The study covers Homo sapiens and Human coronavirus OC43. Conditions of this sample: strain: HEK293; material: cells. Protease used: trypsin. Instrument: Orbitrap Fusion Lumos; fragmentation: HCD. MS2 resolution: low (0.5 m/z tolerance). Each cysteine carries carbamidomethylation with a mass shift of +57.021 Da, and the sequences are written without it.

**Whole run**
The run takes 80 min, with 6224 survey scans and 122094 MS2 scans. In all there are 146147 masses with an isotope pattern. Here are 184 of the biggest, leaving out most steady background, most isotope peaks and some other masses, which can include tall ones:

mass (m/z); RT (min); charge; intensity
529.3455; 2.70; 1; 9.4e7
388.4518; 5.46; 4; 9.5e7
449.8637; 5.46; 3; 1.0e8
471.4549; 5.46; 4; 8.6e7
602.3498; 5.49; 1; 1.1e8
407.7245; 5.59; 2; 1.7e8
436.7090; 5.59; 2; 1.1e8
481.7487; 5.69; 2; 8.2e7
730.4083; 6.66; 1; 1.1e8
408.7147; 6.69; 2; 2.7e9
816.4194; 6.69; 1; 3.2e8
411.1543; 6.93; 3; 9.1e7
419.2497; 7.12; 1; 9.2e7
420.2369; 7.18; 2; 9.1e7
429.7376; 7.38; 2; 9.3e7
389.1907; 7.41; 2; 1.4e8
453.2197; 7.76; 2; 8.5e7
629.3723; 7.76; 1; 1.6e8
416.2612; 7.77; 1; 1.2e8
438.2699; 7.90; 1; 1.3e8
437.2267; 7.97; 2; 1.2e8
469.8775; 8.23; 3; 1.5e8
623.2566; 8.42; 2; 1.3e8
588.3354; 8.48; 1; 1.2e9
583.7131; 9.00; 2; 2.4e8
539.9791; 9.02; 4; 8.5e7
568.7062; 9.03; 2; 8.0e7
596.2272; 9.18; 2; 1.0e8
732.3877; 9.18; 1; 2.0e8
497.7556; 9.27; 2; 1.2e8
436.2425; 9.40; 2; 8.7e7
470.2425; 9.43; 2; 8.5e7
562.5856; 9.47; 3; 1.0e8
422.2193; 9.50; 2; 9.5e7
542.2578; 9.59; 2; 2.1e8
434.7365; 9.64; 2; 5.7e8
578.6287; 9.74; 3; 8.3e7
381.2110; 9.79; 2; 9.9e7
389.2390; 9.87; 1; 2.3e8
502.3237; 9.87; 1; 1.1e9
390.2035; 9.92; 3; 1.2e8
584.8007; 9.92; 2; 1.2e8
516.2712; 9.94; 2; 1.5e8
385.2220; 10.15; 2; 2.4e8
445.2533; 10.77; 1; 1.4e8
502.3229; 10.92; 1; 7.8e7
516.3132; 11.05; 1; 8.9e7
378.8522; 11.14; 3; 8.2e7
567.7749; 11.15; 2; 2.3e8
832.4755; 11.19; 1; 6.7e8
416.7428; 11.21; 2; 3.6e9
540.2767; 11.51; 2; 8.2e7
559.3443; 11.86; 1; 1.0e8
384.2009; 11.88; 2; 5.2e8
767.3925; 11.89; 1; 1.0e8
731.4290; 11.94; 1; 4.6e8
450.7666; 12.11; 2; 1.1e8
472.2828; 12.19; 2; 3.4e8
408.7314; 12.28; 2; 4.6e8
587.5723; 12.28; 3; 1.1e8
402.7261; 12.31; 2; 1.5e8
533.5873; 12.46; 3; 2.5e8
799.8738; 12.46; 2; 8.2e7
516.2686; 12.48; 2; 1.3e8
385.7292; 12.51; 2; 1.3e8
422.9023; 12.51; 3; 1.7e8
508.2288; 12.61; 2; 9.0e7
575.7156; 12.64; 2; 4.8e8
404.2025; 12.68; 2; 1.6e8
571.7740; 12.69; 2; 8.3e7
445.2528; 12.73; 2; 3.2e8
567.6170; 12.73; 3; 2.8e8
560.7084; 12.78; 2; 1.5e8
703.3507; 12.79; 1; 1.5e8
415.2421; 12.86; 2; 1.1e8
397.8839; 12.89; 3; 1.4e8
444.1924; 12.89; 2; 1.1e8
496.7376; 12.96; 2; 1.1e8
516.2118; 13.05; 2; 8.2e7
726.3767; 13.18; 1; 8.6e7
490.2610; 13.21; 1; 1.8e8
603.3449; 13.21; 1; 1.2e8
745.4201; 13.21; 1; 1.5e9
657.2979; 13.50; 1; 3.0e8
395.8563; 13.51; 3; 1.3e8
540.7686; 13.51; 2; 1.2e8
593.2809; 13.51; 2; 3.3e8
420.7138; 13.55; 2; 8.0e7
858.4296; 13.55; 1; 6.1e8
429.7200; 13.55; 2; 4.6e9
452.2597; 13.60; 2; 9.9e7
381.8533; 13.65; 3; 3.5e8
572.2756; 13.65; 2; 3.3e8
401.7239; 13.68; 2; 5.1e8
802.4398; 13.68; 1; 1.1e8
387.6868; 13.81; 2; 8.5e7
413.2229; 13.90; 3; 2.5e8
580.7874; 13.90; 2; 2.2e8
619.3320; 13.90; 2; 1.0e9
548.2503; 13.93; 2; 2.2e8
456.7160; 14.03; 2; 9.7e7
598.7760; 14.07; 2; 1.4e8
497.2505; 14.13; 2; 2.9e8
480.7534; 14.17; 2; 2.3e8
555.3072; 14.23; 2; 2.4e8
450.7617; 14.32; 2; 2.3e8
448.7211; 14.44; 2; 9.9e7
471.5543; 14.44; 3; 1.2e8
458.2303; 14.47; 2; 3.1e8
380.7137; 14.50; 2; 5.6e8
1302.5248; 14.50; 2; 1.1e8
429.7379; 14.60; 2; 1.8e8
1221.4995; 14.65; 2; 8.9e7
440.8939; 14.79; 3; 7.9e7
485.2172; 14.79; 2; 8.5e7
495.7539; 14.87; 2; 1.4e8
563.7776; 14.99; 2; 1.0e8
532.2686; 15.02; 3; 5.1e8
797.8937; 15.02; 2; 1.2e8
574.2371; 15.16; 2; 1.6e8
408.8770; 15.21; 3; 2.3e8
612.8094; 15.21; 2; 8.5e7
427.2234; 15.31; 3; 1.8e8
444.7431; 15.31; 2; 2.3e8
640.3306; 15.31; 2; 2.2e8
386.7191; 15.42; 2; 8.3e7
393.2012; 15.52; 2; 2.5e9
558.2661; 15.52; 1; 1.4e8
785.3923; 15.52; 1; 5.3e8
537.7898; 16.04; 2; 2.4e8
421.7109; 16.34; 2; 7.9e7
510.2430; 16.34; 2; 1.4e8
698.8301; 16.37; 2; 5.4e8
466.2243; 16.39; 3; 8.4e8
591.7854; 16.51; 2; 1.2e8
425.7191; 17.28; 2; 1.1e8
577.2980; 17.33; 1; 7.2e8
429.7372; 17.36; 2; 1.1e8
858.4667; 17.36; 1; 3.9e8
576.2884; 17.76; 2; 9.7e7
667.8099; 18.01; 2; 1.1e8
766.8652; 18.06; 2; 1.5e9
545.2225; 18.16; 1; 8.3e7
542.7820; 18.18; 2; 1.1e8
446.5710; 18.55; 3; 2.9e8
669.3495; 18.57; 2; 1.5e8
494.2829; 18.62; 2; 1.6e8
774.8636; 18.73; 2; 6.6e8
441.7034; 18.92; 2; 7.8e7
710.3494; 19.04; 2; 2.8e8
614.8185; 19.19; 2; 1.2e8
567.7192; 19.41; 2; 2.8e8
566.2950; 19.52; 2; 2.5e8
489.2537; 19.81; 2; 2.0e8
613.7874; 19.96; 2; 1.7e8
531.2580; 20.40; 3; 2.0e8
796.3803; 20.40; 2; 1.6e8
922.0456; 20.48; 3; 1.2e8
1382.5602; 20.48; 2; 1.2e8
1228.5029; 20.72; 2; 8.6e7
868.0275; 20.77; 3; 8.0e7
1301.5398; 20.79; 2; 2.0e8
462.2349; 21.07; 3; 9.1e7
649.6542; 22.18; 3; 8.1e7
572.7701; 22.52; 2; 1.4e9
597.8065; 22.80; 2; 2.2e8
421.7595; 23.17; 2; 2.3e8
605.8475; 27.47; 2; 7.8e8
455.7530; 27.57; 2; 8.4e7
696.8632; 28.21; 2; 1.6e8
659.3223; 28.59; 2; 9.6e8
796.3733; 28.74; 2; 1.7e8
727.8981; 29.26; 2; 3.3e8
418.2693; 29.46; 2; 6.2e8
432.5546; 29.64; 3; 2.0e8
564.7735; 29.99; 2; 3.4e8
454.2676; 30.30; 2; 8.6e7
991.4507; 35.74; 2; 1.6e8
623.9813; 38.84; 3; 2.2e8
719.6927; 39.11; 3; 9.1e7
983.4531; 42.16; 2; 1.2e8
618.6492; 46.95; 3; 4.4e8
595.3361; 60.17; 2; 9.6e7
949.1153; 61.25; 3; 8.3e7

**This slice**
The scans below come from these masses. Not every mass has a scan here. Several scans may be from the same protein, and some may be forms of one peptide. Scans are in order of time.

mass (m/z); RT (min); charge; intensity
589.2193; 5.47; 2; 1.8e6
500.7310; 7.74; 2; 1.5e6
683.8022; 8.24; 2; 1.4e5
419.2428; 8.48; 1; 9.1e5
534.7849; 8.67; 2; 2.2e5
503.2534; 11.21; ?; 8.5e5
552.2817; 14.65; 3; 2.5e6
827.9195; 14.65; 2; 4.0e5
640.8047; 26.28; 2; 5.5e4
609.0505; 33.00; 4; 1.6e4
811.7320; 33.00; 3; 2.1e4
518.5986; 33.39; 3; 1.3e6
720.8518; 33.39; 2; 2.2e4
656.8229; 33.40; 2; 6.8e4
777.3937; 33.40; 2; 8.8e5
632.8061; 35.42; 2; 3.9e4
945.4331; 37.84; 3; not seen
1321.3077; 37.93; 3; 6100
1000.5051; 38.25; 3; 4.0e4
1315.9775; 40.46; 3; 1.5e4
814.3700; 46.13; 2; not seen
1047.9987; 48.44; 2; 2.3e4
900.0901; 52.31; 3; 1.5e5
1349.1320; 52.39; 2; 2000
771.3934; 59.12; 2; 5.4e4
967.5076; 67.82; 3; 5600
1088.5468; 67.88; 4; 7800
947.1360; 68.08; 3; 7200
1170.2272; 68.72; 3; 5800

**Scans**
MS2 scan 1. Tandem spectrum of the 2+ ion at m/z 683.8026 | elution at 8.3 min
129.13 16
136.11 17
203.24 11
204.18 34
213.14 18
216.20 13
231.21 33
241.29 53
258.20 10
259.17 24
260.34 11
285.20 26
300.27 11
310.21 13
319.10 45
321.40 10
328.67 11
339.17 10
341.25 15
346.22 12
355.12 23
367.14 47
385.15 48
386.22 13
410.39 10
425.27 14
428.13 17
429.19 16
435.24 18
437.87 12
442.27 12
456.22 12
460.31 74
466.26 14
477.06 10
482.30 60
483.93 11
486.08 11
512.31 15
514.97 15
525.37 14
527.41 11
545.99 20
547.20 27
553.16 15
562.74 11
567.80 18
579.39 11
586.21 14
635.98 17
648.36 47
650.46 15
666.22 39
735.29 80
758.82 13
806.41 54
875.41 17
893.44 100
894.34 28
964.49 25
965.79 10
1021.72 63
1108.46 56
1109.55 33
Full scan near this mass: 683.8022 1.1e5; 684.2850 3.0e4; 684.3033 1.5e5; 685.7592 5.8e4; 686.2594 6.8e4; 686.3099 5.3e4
Candidates:
1. EESGASASTSPSEK	0.99
Source protein: OTU domain-containing protein 7A (OTUD7A, Q8TE49)
Peak identities: 129.13 y1-H2O+; 231.21 a2+; 258.20 y2-H2O+; 259.17 b2+; 346.22 b3+; 385.15 b4-H2O+; 386.22 b4-H2O+ isotope; 442.27 y4-H2O+; 456.22 b5-H2O+; 460.31 y4+; 547.20 y5+; 648.36 y6+; 735.29 y7+; 806.41 y8+; 875.41 y9-H2O+; 893.44 y9+; 894.34 y9+ isotope; 964.49 y10+; 1021.72 y11+; 1108.46 y12+; 1109.55 y12+ isotope

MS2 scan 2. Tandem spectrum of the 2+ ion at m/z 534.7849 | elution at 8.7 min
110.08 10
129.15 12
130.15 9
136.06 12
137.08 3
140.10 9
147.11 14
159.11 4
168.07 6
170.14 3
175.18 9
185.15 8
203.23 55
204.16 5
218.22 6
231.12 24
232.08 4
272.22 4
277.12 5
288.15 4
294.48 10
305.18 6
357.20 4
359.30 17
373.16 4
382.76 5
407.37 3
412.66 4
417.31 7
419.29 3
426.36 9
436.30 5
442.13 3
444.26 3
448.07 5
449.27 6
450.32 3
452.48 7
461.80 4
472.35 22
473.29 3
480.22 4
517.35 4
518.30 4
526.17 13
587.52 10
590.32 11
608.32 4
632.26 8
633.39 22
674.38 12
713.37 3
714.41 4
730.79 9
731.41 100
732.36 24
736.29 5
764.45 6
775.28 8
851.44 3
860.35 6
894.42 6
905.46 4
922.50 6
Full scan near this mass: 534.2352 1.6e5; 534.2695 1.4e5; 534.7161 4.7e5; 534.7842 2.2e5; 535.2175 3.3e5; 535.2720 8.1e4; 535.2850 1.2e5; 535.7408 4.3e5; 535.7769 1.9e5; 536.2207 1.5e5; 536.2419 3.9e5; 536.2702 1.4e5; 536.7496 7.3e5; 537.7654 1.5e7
Candidates:
1. HRPLEMSAK	0.99
Source protein: Ribosomal RNA processing protein 36 homolog (RRP36, Q96EU6)
Peak identities: 129.15 y1-H2O+; 147.11 y1+; 218.22 y2+; 277.12 b2-NH3+; 288.15 y3-NH3+; 305.18 y3+; 373.16 b3-H2O+; 419.29 y4-NH3+; 426.36 b7++; 436.30 y4+; 633.39 b5+; 764.45 b6+; 775.28 y7+; 851.44 b7+; 905.46 b8-NH3+; 922.50 b8+

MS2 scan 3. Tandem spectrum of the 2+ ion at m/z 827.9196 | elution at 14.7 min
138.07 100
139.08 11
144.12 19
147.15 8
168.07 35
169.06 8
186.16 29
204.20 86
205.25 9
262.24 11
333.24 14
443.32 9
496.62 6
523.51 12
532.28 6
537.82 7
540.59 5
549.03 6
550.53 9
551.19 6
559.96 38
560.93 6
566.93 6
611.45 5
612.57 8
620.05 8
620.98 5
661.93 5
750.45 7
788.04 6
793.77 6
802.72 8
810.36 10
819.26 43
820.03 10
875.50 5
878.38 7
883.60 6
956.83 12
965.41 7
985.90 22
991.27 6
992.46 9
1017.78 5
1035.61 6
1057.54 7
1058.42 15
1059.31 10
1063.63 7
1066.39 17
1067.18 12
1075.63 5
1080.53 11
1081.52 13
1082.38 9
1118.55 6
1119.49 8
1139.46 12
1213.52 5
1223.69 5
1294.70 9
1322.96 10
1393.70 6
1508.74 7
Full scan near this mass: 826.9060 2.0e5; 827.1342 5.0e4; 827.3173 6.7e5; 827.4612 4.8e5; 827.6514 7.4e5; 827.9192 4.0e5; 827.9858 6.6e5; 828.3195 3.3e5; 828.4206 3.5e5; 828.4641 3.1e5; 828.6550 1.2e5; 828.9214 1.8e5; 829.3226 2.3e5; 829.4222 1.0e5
Candidates:
1. QASRPPIQNACVADK	0.99
Source protein: Ribosomal RNA processing protein 36 homolog (RRP36, Q96EU6)
Peak identities: 147.15 y1+; 262.24 y2+; 333.24 y3+; 443.32 b4+; 523.51 b5-NH3+ or b10-H2O++; 540.59 b5+; 750.45 b7+; 819.26 prec-H2O++; 878.38 b8+; 992.46 b9+; 1035.61 a10+; 1063.63 b10+; 1223.69 b11+; 1294.70 a12+; 1322.96 b12+; 1393.70 b13+

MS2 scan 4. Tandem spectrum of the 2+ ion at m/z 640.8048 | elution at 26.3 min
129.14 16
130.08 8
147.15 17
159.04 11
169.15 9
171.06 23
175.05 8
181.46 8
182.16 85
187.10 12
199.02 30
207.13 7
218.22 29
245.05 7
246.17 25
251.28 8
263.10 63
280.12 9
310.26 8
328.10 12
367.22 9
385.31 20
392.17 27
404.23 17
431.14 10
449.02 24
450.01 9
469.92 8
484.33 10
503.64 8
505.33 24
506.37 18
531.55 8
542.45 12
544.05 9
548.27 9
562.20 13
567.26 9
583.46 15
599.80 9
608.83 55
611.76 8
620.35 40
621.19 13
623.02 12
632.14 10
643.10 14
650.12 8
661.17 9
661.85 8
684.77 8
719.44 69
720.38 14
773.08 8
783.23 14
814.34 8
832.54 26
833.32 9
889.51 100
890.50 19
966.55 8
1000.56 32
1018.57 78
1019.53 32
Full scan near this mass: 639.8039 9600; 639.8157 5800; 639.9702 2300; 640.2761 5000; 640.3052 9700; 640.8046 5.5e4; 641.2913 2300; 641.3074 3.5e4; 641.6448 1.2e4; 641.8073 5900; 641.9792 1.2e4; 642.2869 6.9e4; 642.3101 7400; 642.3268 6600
Candidates:
1. DM(ox)EGLVDTSVAK	0.99
Source protein: Tuberin (TSC2, P49815)
Peak identities: 129.14 y1-H2O+; 147.15 y1+; 218.22 y2+; 245.05 b2-H2O+; 263.10 b2+; 392.17 b3+; 404.23 y4+; 431.14 b4-H2O+; 449.02 b4+; 450.01 b4+ isotope; 505.33 y5+; 562.20 b5+; 583.46 y11++; 620.35 y6+; 621.19 y6+ isotope; 661.17 b6+; 719.44 y7+; 720.38 y7+ isotope; 832.54 y8+; 889.51 y9+; 890.50 y9+ isotope; 1018.57 y10+; 1019.53 y10+ isotope

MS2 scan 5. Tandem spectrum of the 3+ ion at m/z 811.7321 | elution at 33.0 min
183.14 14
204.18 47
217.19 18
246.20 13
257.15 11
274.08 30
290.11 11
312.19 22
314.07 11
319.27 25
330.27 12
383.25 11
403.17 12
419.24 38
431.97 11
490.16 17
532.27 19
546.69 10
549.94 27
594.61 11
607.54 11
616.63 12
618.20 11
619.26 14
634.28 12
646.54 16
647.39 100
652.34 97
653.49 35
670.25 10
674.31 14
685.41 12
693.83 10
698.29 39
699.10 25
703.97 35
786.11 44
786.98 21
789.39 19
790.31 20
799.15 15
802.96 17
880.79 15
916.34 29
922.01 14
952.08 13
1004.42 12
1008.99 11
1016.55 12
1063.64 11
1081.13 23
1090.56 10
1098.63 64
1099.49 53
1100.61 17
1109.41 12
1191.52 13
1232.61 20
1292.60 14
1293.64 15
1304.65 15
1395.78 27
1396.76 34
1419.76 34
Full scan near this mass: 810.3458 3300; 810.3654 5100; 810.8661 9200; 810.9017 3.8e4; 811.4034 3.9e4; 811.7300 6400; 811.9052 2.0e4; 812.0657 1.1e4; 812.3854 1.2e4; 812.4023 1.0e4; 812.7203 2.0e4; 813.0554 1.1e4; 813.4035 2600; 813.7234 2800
Candidates:
1. ICEEAAYSNPSLPLVHPPSHSK	0.99
Source protein: Tuberin (TSC2, P49815)
Peak identities: 246.20 a2+; 274.08 b2+; 403.17 b3+; 419.24 b7++; 532.27 b4+; 549.94 y10++; 652.34 y6+; 653.49 y6+ isotope; 674.31 b6+; 698.29 y13++; 789.39 y7+; 799.15 y15++; 880.79 y16++; 916.34 y17++; 1098.63 y10+; 1099.49 y10+ isotope; 1395.78 y13+

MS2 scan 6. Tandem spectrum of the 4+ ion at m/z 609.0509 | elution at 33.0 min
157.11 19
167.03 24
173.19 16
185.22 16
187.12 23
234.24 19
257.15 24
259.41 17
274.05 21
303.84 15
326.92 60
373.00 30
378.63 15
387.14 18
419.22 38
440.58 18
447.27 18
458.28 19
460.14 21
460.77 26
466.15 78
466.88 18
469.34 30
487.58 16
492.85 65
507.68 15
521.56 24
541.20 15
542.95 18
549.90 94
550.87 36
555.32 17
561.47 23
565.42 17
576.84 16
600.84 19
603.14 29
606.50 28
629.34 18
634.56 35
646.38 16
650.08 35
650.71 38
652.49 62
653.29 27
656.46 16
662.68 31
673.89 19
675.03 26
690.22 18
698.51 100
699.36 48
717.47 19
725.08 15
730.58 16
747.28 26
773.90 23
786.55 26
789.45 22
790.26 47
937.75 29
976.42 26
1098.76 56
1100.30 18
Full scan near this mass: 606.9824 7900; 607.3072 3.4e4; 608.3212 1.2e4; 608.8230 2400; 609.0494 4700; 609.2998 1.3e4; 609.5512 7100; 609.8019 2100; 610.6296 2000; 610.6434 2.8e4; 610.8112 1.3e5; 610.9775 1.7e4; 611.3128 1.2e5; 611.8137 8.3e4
The same neutral mass as scan 5, in a different charge state and at about the same time. The peaks in common include that scan's b2+, y6+, y7+, y10+, y10++ and y13++.
Candidates:
1. ICEEAAYSNPSLPLVHPPSHSK	0.99
Source protein: Tuberin (TSC2, P49815)
Peak identities: 234.24 y2+; 274.05 b2+; 326.92 y6++; 458.28 y4+; 466.15 y13+++; 549.90 y10++; 555.32 y5+; 603.14 b11-H2O++ or b5+; 606.50 y11++; 646.38 a6+; 650.08 y12++; 652.49 y6+; 656.46 b6-H2O+; 698.51 y13++; 789.45 y7+; 1098.76 y10+

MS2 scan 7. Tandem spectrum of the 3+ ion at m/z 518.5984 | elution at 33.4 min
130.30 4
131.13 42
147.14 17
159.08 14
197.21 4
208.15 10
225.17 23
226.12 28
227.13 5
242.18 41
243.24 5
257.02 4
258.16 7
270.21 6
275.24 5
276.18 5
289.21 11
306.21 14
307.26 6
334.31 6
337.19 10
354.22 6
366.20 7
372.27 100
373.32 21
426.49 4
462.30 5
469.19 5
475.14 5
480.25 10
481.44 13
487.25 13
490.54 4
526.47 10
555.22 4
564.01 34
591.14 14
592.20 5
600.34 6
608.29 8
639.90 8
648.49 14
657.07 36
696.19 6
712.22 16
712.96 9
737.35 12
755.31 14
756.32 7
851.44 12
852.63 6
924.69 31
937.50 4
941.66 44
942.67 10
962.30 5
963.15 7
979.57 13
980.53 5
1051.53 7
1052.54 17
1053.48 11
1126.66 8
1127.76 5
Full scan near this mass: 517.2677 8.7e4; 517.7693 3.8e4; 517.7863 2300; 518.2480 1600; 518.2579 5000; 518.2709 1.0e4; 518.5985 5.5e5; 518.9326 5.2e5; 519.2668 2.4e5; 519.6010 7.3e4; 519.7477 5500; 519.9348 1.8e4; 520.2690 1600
Candidates:
1. LQWFQNHLDPQK	0.99
Source protein: Translation machinery-associated protein 16 (TMA16, Q96EY4)
Peak identities: 147.14 y1+; 159.08 immonium W; 225.17 b2-NH3+; 242.18 b2+; 258.16 y2-NH3+; 275.24 y2+; 354.22 y3-H2O+; 372.27 y3+; 373.32 y3+ isotope; 426.49 y7++; 487.25 y4+; 490.54 y8++; 564.01 y9++; 600.34 y5+; 657.07 y10++; 737.35 y6+; 851.44 y7+; 852.63 y7+ isotope; 937.50 b7-NH3+; 979.57 y8+; 980.53 y8+ isotope; 1126.66 y9+; 1127.76 y9+ isotope

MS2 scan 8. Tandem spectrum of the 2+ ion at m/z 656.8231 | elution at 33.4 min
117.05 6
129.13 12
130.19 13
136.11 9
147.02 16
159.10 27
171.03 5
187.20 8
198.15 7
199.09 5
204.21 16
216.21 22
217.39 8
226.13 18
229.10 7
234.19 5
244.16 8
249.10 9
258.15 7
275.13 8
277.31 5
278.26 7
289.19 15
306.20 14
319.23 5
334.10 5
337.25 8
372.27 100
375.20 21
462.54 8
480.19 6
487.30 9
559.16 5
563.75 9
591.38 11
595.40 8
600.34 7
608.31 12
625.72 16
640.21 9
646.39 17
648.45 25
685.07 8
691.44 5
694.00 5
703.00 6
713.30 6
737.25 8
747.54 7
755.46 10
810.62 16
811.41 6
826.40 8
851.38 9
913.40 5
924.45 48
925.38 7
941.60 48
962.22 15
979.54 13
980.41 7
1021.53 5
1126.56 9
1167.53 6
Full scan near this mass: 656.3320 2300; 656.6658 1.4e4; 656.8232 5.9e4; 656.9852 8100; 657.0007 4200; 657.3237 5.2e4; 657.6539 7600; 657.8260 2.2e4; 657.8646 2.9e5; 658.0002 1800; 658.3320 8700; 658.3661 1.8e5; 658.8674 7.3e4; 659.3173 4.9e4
Against scan 7, the neutral mass is about 241.14 Da lighter. The two peak together, so the shorter may have broken off the longer in the ion source. Shared peaks include that scan's y3+, y4+, y5+, y6+, y7+, y8+, y9+ and y9++.
Candidates:
1. WFQNHLDPQK	0.99
Source protein: Translation machinery-associated protein 16 (TMA16, Q96EY4)
Peak identities: 129.13 y1-H2O+; 130.19 y1-NH3+; 147.02 y1+; 258.15 y2-NH3+; 275.13 y2+; 306.20 a2+; 334.10 b2+; 372.27 y3+; 487.30 y4+; 559.16 b4-NH3+; 563.75 y9++; 600.34 y5+; 713.30 b5+; 737.25 y6+; 826.40 b6+; 851.38 y7+; 913.40 a7+; 924.45 b7-NH3+; 925.38 b7-NH3+ isotope; 941.60 b7+; 979.54 y8+; 980.41 y8+ isotope; 1021.53 b8-NH3+; 1126.56 y9+

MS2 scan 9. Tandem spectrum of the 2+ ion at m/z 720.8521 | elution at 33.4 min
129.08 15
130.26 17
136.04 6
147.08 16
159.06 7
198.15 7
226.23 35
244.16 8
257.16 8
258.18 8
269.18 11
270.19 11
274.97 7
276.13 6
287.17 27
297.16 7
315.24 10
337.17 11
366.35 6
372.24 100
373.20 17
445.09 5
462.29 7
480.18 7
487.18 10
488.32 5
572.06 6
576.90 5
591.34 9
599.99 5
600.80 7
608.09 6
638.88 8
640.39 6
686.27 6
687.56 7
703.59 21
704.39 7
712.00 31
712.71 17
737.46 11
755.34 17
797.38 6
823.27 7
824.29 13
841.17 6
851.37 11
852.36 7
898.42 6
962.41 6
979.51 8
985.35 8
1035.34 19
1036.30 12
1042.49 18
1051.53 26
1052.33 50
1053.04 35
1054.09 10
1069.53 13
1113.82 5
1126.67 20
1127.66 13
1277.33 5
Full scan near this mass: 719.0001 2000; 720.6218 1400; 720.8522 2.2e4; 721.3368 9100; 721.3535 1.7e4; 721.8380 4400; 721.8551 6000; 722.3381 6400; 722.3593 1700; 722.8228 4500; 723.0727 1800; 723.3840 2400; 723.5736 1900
Against scan 7, this peptide measures about 113.08 Da lighter. The two peak together, so the shorter may have broken off the longer in the ion source. The peaks in common include scan 7's y1+, y3+, y4+, y6+, y7+, y8+ and y9+.
Candidates:
1. QWFQNHLDPQK	0.99
Source protein: Translation machinery-associated protein 16 (TMA16, Q96EY4)
Peak identities: 129.08 y1-H2O+; 147.08 y1+; 159.06 immonium W; 257.16 y2-H2O+; 258.18 y2-NH3+; 287.17 a2+; 297.16 b2-H2O+; 315.24 b2+; 372.24 y3+; 373.20 y3+ isotope; 445.09 b3-NH3+; 462.29 b3+; 487.18 y4+; 686.27 b5-H2O+; 712.00 prec-H2O++; 737.46 y6+; 824.29 b6-NH3+; 851.37 y7+; 852.36 y7+ isotope; 962.41 y8-NH3+; 979.51 y8+; 1051.53 b8-H2O+; 1069.53 b8+; 1126.67 y9+; 1127.66 y9+ isotope

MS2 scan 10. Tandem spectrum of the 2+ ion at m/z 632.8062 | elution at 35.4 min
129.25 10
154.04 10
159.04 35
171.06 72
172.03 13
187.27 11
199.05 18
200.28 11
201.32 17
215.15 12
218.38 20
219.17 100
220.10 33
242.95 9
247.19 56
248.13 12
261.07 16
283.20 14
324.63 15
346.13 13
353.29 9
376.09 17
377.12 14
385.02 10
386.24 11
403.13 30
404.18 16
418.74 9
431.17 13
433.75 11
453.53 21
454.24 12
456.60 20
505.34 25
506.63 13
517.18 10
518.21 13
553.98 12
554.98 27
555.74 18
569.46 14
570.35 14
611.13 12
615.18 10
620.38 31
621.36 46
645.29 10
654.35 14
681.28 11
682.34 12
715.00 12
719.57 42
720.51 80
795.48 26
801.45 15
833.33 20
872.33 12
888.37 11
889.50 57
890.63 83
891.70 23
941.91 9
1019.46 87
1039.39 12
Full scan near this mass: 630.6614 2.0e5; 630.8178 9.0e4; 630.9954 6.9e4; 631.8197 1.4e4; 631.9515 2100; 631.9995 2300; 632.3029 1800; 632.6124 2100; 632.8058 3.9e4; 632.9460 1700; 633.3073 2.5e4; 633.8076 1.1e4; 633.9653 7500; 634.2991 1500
Relative to scan 4, the neutral mass is about 16.00 Da lighter. Recurring here: scan 4's y2+, y5+, y6+, y7+ and y9+. Moved by the same mass: scan 4's b2+ to 247.19, b3+ to 376.09, b6+ to 645.29.
Candidates:
1. DMEGLVDTSVAK	0.99
Source protein: Tuberin (TSC2, P49815)
Peak identities: 129.25 y1-H2O+; 218.38 y2+; 219.17 a2+; 247.19 b2+; 376.09 b3+; 386.24 y4-H2O+; 505.34 y5+; 518.21 a5+; 620.38 y6+; 645.29 b6+; 719.57 y7+; 889.50 y9+

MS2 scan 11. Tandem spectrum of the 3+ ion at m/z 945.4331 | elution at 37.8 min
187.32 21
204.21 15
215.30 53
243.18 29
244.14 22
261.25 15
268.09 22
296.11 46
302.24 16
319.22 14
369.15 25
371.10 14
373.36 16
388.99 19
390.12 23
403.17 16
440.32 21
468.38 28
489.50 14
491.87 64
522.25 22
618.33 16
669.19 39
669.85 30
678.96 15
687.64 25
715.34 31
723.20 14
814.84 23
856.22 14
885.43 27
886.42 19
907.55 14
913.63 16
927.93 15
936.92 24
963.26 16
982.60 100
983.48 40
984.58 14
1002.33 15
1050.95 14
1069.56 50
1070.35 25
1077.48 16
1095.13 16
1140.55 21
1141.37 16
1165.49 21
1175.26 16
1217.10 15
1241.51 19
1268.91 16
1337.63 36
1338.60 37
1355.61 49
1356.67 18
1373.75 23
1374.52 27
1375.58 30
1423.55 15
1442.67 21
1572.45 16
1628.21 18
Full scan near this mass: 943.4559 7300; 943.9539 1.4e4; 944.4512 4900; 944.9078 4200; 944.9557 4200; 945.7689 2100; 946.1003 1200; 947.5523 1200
Candidates:
1. EIAATCSGTEWGQSSGAASPGLFQAGHR picked at isotope +1	0.80
2. EIAATCSGTEWGQ(deam)SSGAASPGLFQAGHR	0.05
Deamidation and a 13C precursor both add about 1 Da.
Source protein: Protein numb homolog (NUMB, P49757)
Peak identities (first sequence): 243.18 b2+; 296.11 b3-H2O+; 369.15 y3+; 440.32 y4+; 491.87 y9++; 715.34 y6+; 814.84 y17++; 885.43 y8+; 886.42 y8+ isotope; 907.55 y18++; 982.60 y9+; 983.48 y9+ isotope; 1002.33 b10-H2O+; 1050.95 y21++ or b22-H2O++; 1069.56 y10+; 1140.55 y11+; 1141.37 y11+ isotope; 1165.49 y23-H2O++; 1338.60 y14-NH3+; 1355.61 y14+; 1356.67 y14+ isotope; 1374.52 b13-NH3+; 1442.67 y15+

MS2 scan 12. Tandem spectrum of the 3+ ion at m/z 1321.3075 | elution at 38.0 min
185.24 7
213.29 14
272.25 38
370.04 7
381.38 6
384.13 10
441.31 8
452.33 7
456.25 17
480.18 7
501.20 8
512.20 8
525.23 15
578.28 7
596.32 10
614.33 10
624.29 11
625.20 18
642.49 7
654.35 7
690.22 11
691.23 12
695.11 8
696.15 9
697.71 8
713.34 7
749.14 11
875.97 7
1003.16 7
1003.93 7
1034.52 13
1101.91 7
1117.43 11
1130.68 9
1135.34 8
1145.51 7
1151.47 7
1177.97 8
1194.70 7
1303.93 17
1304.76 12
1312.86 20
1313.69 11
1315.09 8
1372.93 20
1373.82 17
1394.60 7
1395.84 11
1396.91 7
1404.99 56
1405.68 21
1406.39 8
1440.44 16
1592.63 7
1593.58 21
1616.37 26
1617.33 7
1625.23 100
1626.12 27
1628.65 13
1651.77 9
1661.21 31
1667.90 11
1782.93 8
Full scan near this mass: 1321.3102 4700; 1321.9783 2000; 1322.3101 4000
Candidates:
1. IVVGSSVAPGN(deam)TAPSPSSPTSPTSDATTSLEM(ox)NNPHAIPR	0.40
2. IVVGSSVAPGNTAPSPSSPTSPTSDATTSLEM(ox)NNPHAIPR picked at isotope +1	0.10
Deamidation and a 13C precursor both add about 1 Da.
Source protein: Protein numb homolog (NUMB, P49757), if the peptide is right
Peak identities (first sequence): 213.29 b2+; 272.25 y2+; 456.25 y4+ or b5+; 525.23 b6-H2O+; 614.33 a7+; 624.29 b7-H2O+; 642.49 b7+; 654.35 y11++; 690.22 y6+; 697.71 y12++; 713.34 b8+; 1034.52 y19++; 1194.70 y10+; 1312.86 y25++; 1394.60 y12+; 1395.84 y27-H2O++; 1404.99 y27++; 1440.44 y28++ or b31-H2O++; 1592.63 b18-NH3+; 1616.37 y32-H2O++; 1625.23 y32++; 1651.77 y33-H2O++; 1661.21 y33++; 1667.90 y15+; 1782.93 y16+

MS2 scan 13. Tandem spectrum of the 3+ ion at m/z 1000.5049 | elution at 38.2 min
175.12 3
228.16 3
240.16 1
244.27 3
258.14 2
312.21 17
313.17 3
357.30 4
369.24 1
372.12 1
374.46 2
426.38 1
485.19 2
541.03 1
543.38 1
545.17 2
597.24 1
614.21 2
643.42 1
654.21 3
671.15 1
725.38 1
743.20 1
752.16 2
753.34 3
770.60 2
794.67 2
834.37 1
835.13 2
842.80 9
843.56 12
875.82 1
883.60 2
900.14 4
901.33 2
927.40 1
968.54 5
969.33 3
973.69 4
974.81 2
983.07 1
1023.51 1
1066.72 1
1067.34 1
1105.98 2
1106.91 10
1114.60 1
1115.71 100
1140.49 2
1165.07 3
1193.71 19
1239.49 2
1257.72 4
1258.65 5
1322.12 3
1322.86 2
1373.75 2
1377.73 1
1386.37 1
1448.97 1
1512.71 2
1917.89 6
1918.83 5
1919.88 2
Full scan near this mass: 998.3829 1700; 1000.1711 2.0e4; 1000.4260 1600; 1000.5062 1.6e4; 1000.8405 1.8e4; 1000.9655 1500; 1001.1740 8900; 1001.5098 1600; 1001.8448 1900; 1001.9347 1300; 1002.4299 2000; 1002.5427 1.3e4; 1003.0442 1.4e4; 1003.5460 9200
Candidates:
1. LNEQEGVPSVFNPPPSRPLQ(deam)VNTADHR	0.45
2. LNEQEGVPSVFNPPPSRPLQVN(deam)TADHR	0.35
3. LNEQEGVPSVFN(deam)PPPSRPLQVNTADHR	0.05
The site of the modification is ambiguous.
Source protein: FAS-associated factor 2 (FAF2, Q96CS3)
Peak identities (first sequence): 175.12 y1+; 228.16 b2+; 312.21 y2+; 485.19 b4+; 753.34 b7-NH3+; 843.56 y15++; 973.69 b18++; 1106.91 y20-H2O++ or y20-NH3++; 1115.71 y20++; 1165.07 y21++; 1193.71 y22++; 1322.12 y24++

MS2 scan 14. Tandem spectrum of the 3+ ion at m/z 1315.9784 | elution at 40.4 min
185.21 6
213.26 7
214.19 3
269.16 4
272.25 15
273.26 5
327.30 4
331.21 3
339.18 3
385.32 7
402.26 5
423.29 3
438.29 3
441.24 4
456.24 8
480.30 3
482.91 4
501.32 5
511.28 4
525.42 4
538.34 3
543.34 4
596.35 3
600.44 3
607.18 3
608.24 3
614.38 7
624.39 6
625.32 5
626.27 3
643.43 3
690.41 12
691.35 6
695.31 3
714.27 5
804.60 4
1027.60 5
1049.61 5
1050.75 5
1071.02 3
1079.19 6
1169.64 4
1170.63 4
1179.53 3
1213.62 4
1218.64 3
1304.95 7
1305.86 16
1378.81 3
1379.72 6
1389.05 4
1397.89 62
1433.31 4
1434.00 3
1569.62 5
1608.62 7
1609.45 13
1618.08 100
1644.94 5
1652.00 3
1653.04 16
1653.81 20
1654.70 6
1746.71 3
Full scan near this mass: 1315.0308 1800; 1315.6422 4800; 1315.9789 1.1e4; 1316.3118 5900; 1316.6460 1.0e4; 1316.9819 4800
Candidates:
1. IVVGSSVAPGNTAPSPSSPTSPTSDATTSLEMN(deam)NPHAIPR	0.45
2. IVVGSSVAPGNTAPSPSSPTSPTSDATTSLEMNN(deam)PHAIPR	0.15
3. IVVGSSVAPGN(deam)TAPSPSSPTSPTSDATTSLEMNNPHAIPR	0.05
4. IVVGSSVAPGNTAPSPSSPTSPTSDATTSLEMNNPHAIPR picked at isotope +1	0.05
Source protein: Protein numb homolog (NUMB, P49757), if the peptide is right
Peak identities (first sequence): 213.26 b2+; 272.25 y2+; 385.32 y3+; 525.42 b6-H2O+; 543.34 b6+; 624.39 b7-H2O+; 690.41 y6+; 691.35 y6+ isotope; 804.60 y7+; 1169.64 y22++; 1179.53 y10+; 1379.72 y12+; 1653.04 y33++ or y15+

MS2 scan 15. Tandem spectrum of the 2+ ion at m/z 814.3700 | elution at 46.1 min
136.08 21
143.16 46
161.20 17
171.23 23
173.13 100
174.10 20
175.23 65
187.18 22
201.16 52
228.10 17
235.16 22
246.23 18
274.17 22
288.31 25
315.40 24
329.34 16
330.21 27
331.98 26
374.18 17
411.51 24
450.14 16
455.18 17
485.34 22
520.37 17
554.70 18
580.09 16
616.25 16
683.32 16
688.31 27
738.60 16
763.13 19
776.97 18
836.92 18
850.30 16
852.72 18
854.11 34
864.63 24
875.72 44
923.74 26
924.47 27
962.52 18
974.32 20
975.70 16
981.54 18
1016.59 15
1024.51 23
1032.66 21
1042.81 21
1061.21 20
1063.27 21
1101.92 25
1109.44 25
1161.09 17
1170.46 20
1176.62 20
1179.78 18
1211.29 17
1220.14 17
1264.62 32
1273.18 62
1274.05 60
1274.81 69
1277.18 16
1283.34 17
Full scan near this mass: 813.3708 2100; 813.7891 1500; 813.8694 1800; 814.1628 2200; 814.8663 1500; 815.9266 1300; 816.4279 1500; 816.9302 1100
Candidates: unassigned

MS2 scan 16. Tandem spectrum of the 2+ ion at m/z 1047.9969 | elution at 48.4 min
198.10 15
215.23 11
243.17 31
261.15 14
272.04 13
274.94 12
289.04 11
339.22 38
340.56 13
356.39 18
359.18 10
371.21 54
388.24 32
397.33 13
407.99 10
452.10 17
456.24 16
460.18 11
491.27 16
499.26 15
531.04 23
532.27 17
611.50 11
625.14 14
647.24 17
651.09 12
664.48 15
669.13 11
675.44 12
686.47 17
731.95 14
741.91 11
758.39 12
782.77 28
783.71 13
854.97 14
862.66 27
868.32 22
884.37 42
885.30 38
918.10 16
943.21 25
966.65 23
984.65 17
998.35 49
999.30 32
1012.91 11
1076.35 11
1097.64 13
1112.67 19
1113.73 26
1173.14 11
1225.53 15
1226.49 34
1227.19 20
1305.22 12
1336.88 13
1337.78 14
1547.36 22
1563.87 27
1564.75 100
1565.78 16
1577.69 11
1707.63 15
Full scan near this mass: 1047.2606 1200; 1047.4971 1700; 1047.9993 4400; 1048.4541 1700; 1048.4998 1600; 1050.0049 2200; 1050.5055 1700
Candidates:
1. LEQCPLQLN(deam)NPFNEYSK	0.50
2. LEQCPLQ(deam)LNNPFNEYSK	0.15
3. LEQCPLQLNN(deam)PFNEYSK	0.15
4. LEQCPLQLNNPFN(deam)EYSK	0.10
The site of the modification is ambiguous.
Source protein: Target of rapamycin complex 2 subunit MAPKAP1 (MAPKAP1, Q9BPZ7)
Peak identities (first sequence): 215.23 a2+; 243.17 b2+; 371.21 b3+; 397.33 y3+; 531.04 b4+; 782.77 y13++; 884.37 y7+; 998.35 y8+; 999.30 y8+ isotope; 1097.64 b9+; 1226.49 y10+; 1564.75 y13+; 1565.78 y13+ isotope

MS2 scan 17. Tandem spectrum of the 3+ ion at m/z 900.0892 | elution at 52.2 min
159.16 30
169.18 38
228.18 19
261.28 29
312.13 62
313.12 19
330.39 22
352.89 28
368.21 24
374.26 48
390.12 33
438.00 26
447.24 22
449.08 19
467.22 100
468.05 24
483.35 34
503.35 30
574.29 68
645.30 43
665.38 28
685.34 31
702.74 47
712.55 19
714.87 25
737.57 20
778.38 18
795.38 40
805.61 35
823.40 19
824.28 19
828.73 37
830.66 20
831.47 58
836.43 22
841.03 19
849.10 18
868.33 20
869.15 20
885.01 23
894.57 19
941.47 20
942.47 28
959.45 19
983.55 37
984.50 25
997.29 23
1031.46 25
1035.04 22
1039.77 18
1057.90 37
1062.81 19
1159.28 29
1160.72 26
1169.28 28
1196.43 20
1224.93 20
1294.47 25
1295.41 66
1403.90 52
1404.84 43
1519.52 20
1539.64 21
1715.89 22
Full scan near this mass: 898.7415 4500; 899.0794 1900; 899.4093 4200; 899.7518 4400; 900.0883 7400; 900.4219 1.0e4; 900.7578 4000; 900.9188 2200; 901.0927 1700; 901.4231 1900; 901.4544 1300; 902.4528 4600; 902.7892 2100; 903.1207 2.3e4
Candidates:
1. HTEVPTGTCPVDPFEAQWAALENK picked at isotope +1	0.70
2. HTEVPTGTCPVDPFEAQ(deam)WAALENK	0.10
Deamidation and a 13C precursor both add about 1 Da.
Source protein: Protein numb homolog (NUMB, P49757), if the peptide is right
Peak identities (first sequence): 159.16 immonium W; 261.28 y2+; 368.21 b3+; 390.12 y3+; 449.08 b4-H2O+; 467.22 b4+; 468.05 b4+ isotope; 503.35 y4+; 574.29 y5+; 645.30 y6+; 665.38 b6+; 702.74 y12++; 823.40 b8+; 831.47 y7+; 849.10 y15-H2O++; 941.47 y8-H2O+; 942.47 y8-NH3+; 959.45 y8+; 983.55 b9+; 984.50 b9+ isotope; 1062.81 b19++; 1294.47 b12+; 1403.90 y12+; 1404.84 y12+ isotope

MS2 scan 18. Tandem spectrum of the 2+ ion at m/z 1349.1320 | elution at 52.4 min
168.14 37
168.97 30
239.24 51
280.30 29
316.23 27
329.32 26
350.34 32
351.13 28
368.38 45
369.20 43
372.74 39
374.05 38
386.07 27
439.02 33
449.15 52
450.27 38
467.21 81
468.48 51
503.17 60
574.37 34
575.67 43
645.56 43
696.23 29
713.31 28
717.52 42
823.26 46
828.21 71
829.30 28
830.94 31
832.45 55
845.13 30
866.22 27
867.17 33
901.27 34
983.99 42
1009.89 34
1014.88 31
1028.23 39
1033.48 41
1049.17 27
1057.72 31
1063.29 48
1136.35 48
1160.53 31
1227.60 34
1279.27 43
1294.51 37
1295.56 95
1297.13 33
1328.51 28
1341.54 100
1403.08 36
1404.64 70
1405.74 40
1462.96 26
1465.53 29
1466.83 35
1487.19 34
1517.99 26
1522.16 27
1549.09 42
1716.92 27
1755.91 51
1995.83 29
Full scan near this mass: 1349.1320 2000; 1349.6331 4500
Candidates:
1. HTEVPTGTCPVDPFEAQWAALENK	0.90
Source protein: Protein numb homolog (NUMB, P49757)
Peak identities: 239.24 b2+; 350.34 b3-H2O+; 368.38 b3+; 449.15 b4-H2O+; 467.21 b4+; 503.17 y4+; 574.37 y5+; 645.56 y6+; 696.23 b13++; 823.26 b8+; 1294.51 b12+

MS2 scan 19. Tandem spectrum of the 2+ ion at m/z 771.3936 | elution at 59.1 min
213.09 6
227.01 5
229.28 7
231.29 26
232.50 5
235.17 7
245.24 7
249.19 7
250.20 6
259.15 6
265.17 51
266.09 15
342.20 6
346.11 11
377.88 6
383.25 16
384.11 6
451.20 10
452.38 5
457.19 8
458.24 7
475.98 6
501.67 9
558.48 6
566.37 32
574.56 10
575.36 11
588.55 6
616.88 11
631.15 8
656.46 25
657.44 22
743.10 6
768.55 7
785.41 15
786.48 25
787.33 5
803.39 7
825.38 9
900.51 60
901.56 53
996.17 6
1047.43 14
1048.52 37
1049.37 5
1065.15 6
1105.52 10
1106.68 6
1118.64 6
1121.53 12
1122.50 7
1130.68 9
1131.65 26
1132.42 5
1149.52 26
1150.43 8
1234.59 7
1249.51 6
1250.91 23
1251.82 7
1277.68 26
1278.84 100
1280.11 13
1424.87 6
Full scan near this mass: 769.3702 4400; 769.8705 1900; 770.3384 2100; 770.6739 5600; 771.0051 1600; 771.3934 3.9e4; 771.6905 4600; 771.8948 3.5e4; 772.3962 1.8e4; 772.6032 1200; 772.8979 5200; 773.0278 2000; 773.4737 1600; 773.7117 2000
Candidates:
1. RLISSVEDFTEFV	0.99
Source protein: Tuberin (TSC2, P49815)
Peak identities: 265.17 y2+; 383.25 b3+; 656.46 b6+; 768.55 b7-NH3+; 785.41 b7+; 900.51 b8+; 1047.43 b9+; 1130.68 b10-H2O+; 1131.65 b10-NH3+; 1277.68 b11+

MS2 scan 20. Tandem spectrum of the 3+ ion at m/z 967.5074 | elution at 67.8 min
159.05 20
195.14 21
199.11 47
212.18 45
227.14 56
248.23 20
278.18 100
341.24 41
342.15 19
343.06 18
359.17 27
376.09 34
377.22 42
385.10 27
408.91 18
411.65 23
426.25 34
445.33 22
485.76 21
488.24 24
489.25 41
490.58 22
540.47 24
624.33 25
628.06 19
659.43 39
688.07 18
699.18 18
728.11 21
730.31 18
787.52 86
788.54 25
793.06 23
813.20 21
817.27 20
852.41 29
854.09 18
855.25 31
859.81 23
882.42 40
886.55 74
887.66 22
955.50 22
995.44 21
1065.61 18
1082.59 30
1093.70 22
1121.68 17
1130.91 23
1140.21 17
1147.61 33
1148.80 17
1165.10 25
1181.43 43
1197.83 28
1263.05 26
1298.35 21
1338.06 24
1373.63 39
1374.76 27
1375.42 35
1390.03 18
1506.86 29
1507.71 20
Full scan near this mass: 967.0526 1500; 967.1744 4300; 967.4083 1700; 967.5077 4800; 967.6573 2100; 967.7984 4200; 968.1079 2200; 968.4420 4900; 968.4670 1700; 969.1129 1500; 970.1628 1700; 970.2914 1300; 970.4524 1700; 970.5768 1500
Candidates:
1. LLGFGSALLDNVDPNPENFVGAGIIQTK picked at isotope +1	0.40
2. LLGFGSALLDN(deam)VDPNPENFVGAGIIQTK	0.25
3. LLGFGSALLDNVDPN(deam)PENFVGAGIIQTK	0.10
4. LLGFGSALLDNVDPNPEN(deam)FVGAGIIQTK	0.10
Source protein: AP-2 complex subunit alpha-1 (AP2A1, O95782)
Peak identities (first sequence): 199.11 a2+; 227.14 b2+; 248.23 y2+; 359.17 y3-NH3+; 376.09 y3+; 488.24 b5+; 489.25 y4+; 659.43 y6+; 730.31 y7+; 787.52 y8+; 788.54 y8+ isotope; 793.06 y15++; 886.55 y9+; 887.66 y9+ isotope; 1147.61 y11+; 1148.80 y11+ isotope; 1263.05 b25++; 1373.63 y13+; 1374.76 y13+ isotope

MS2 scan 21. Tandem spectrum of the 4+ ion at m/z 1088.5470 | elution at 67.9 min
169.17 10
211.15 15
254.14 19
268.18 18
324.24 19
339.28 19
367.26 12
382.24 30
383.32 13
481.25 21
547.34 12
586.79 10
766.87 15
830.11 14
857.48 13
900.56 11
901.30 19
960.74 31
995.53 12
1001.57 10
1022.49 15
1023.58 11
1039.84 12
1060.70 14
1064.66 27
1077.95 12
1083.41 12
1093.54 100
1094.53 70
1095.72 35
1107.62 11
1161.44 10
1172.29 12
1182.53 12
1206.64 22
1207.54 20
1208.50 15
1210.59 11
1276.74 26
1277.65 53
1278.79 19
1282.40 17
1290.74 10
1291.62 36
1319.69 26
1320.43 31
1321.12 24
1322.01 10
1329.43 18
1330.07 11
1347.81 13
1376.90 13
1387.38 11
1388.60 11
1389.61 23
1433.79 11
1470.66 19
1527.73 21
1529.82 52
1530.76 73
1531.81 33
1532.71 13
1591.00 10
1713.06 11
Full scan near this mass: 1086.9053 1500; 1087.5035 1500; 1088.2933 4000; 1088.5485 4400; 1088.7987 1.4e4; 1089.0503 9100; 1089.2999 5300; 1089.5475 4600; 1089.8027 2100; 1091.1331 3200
Candidates:
1. VPGINPSFVFLQLYHSPFFGDESN(deam)KPILLPNESQSFER	0.25
2. VPGINPSFVFLQLYHSPFFGDESNKPILLPNESQ(deam)SFER	0.20
3. VPGINPSFVFLQLYHSPFFGDESNKPILLPN(deam)ESQSFER	0.15
The site of the modification is ambiguous.
Source protein: Tuberin (TSC2, P49815), if the peptide is right
Peak identities (first sequence): 169.17 a2+; 254.14 b3+; 339.28 a4+; 367.26 b4+; 481.25 b5+; 547.34 y9++; 900.56 b16++; 1022.49 b18++; 1093.54 y9+; 1094.53 y9+ isotope; 1182.53 b21++; 1206.64 y10+; 1207.54 y10+ isotope; 1276.74 y22++; 1319.69 y11+; 1320.43 y23++; 1347.81 b24++; 1388.60 y24++; 1470.66 y25++; 1529.82 y13+; 1591.00 y27++; 1713.06 b15+

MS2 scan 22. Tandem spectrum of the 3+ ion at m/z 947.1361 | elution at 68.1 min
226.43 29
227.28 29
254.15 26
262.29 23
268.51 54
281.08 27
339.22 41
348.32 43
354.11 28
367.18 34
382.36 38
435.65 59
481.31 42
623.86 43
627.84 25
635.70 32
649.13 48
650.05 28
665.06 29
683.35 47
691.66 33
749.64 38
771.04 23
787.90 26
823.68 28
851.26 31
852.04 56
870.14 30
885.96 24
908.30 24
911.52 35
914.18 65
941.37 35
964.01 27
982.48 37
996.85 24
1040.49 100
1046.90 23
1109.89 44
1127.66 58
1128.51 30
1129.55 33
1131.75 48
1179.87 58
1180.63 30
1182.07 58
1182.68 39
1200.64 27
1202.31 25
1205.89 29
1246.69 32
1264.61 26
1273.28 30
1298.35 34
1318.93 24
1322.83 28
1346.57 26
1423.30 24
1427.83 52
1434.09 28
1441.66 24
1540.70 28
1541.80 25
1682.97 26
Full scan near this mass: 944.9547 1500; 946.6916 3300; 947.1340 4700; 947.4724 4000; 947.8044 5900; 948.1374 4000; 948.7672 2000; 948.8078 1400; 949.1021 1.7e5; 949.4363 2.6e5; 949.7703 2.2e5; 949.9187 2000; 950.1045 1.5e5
Candidates:
1. VPGINPSFVFLQLYHSPFFGDESNK	0.99
Source protein: Tuberin (TSC2, P49815)
Peak identities: 254.15 b3+; 348.32 y3+; 367.18 b4+; 481.31 b5+; 649.13 y6+; 771.04 y13++; 911.52 b9+; 914.18 y24+++; 941.37 prec-H2O+++; 1040.49 y9+; 1127.66 y10+; 1128.51 y10+ isotope; 1131.75 y19++; 1179.87 y20++; 1182.07 b21++; 1246.69 b22++; 1264.61 y11+; 1427.83 y12+; 1540.70 y13+; 1541.80 y13+ isotope

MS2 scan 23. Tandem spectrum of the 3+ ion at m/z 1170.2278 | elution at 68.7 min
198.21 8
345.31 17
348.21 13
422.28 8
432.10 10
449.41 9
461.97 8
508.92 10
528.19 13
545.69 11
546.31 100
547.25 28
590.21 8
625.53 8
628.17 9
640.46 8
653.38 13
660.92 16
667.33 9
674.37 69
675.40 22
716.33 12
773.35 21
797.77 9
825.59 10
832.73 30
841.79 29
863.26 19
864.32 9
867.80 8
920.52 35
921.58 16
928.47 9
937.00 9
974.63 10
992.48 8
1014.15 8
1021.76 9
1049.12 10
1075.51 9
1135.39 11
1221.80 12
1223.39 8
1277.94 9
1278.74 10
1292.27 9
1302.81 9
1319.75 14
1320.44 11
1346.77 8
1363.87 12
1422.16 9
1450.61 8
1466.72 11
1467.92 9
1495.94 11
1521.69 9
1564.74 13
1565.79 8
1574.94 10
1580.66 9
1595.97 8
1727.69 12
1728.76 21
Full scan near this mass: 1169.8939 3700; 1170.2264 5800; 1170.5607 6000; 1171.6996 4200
Candidates:
1. FPFFNPIQ(deam)TQVFNTVYNSDDNVFVGAPTGSGK	0.85
2. FPFFNPIQTQVFNTVYNSDDNVFVGAPTGSGK picked at isotope +1	0.05
Source protein: U5 small nuclear ribonucleoprotein 200 kDa helicase (SNRNP200, O75643)
Peak identities (first sequence): 348.21 y4+; 449.41 y5+; 546.31 y6+; 547.25 y6+ isotope; 653.38 b5+; 674.37 y8+; 675.40 y8+ isotope; 773.35 y9+; 920.52 y10+; 921.58 y10+ isotope; 974.63 b8-H2O+; 992.48 b8+; 1021.76 y20++; 1075.51 b9-H2O+; 1221.80 b10+; 1302.81 b11-H2O+; 1363.87 y14+; 1450.61 y15+; 1521.69 b27-H2O++; 1564.74 y16+; 1565.79 y16+ isotope; 1727.69 y17+

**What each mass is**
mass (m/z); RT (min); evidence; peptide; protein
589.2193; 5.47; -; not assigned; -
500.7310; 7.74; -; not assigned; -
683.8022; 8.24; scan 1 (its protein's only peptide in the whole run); EESGASASTSPSEK; OTUD7A (rests on one peptide)
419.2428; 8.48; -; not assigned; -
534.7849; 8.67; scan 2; HRPLEMSAK; RRP36
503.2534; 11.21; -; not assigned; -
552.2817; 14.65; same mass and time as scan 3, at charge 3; QASRPPIQNACVADK; RRP36
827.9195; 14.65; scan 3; QASRPPIQNACVADK; RRP36
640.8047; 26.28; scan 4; DM(ox)EGLVDTSVAK; TSC2
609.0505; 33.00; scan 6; ICEEAAYSNPSLPLVHPPSHSK; TSC2
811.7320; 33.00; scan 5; ICEEAAYSNPSLPLVHPPSHSK; TSC2
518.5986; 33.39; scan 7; LQWFQNHLDPQK; TMA16
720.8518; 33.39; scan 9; QWFQNHLDPQK; TMA16
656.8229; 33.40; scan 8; WFQNHLDPQK; TMA16
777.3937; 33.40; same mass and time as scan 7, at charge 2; LQWFQNHLDPQK; TMA16
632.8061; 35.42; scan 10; DMEGLVDTSVAK; TSC2
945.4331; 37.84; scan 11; EIAATCSGTEWGQSSGAASPGLFQAGHR picked at isotope +1 (uncertain); NUMB
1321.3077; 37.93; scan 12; IVVGSSVAPGN(deam)TAPSPSSPTSPTSDATTSLEM(ox)NNPHAIPR (only a guess); NUMB, if the peptide is right
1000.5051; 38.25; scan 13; LNEQEGVPSVFNPPPSRPLQ(deam)VNTADHR (site uncertain); FAF2
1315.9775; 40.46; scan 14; IVVGSSVAPGNTAPSPSSPTSPTSDATTSLEMN(deam)NPHAIPR (only a guess); NUMB, if the peptide is right
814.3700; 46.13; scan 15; not assigned; -
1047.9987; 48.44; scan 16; LEQCPLQLN(deam)NPFNEYSK (site uncertain); MAPKAP1
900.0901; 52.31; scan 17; HTEVPTGTCPVDPFEAQWAALENK picked at isotope +1 (uncertain); NUMB, if the peptide is right
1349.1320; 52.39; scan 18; HTEVPTGTCPVDPFEAQWAALENK; NUMB
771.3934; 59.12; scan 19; RLISSVEDFTEFV; TSC2
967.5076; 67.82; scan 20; LLGFGSALLDNVDPNPENFVGAGIIQTK picked at isotope +1 (modification uncertain); AP2A1
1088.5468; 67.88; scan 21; VPGINPSFVFLQLYHSPFFGDESN(deam)KPILLPNESQSFER (only a guess); TSC2, if the peptide is right
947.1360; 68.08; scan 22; VPGINPSFVFLQLYHSPFFGDESNK; TSC2
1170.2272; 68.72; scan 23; FPFFNPIQ(deam)TQVFNTVYNSDDNVFVGAPTGSGK (modification uncertain); SNRNP200

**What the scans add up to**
- Scans 2 and 3: 2 peptides of Ribosomal RNA processing protein 36 homolog (RRP36, Q96EU6). These scans cover residues 77-100 of its 259 residues.
- Scans 4, 5, 6, 10, 19 and 22: 4 peptides of Tuberin (TSC2, P49815). These scans cover residues 1492-1516, 1690-1701, 1754-1775 and 1795-1807 of its 1807 residues. Scan 21 may belong here too.
- Scans 7, 8 and 9: 3 peptides of Translation machinery-associated protein 16 (TMA16, Q96EY4). These scans cover residues 55-66 of its 203 residues.
- Scans 11 and 18: 2 peptides of Protein numb homolog (NUMB, P49757). These scans cover residues 407-434 and 603-626 of its 651 residues. Scans 12, 14 and 17 may belong here too.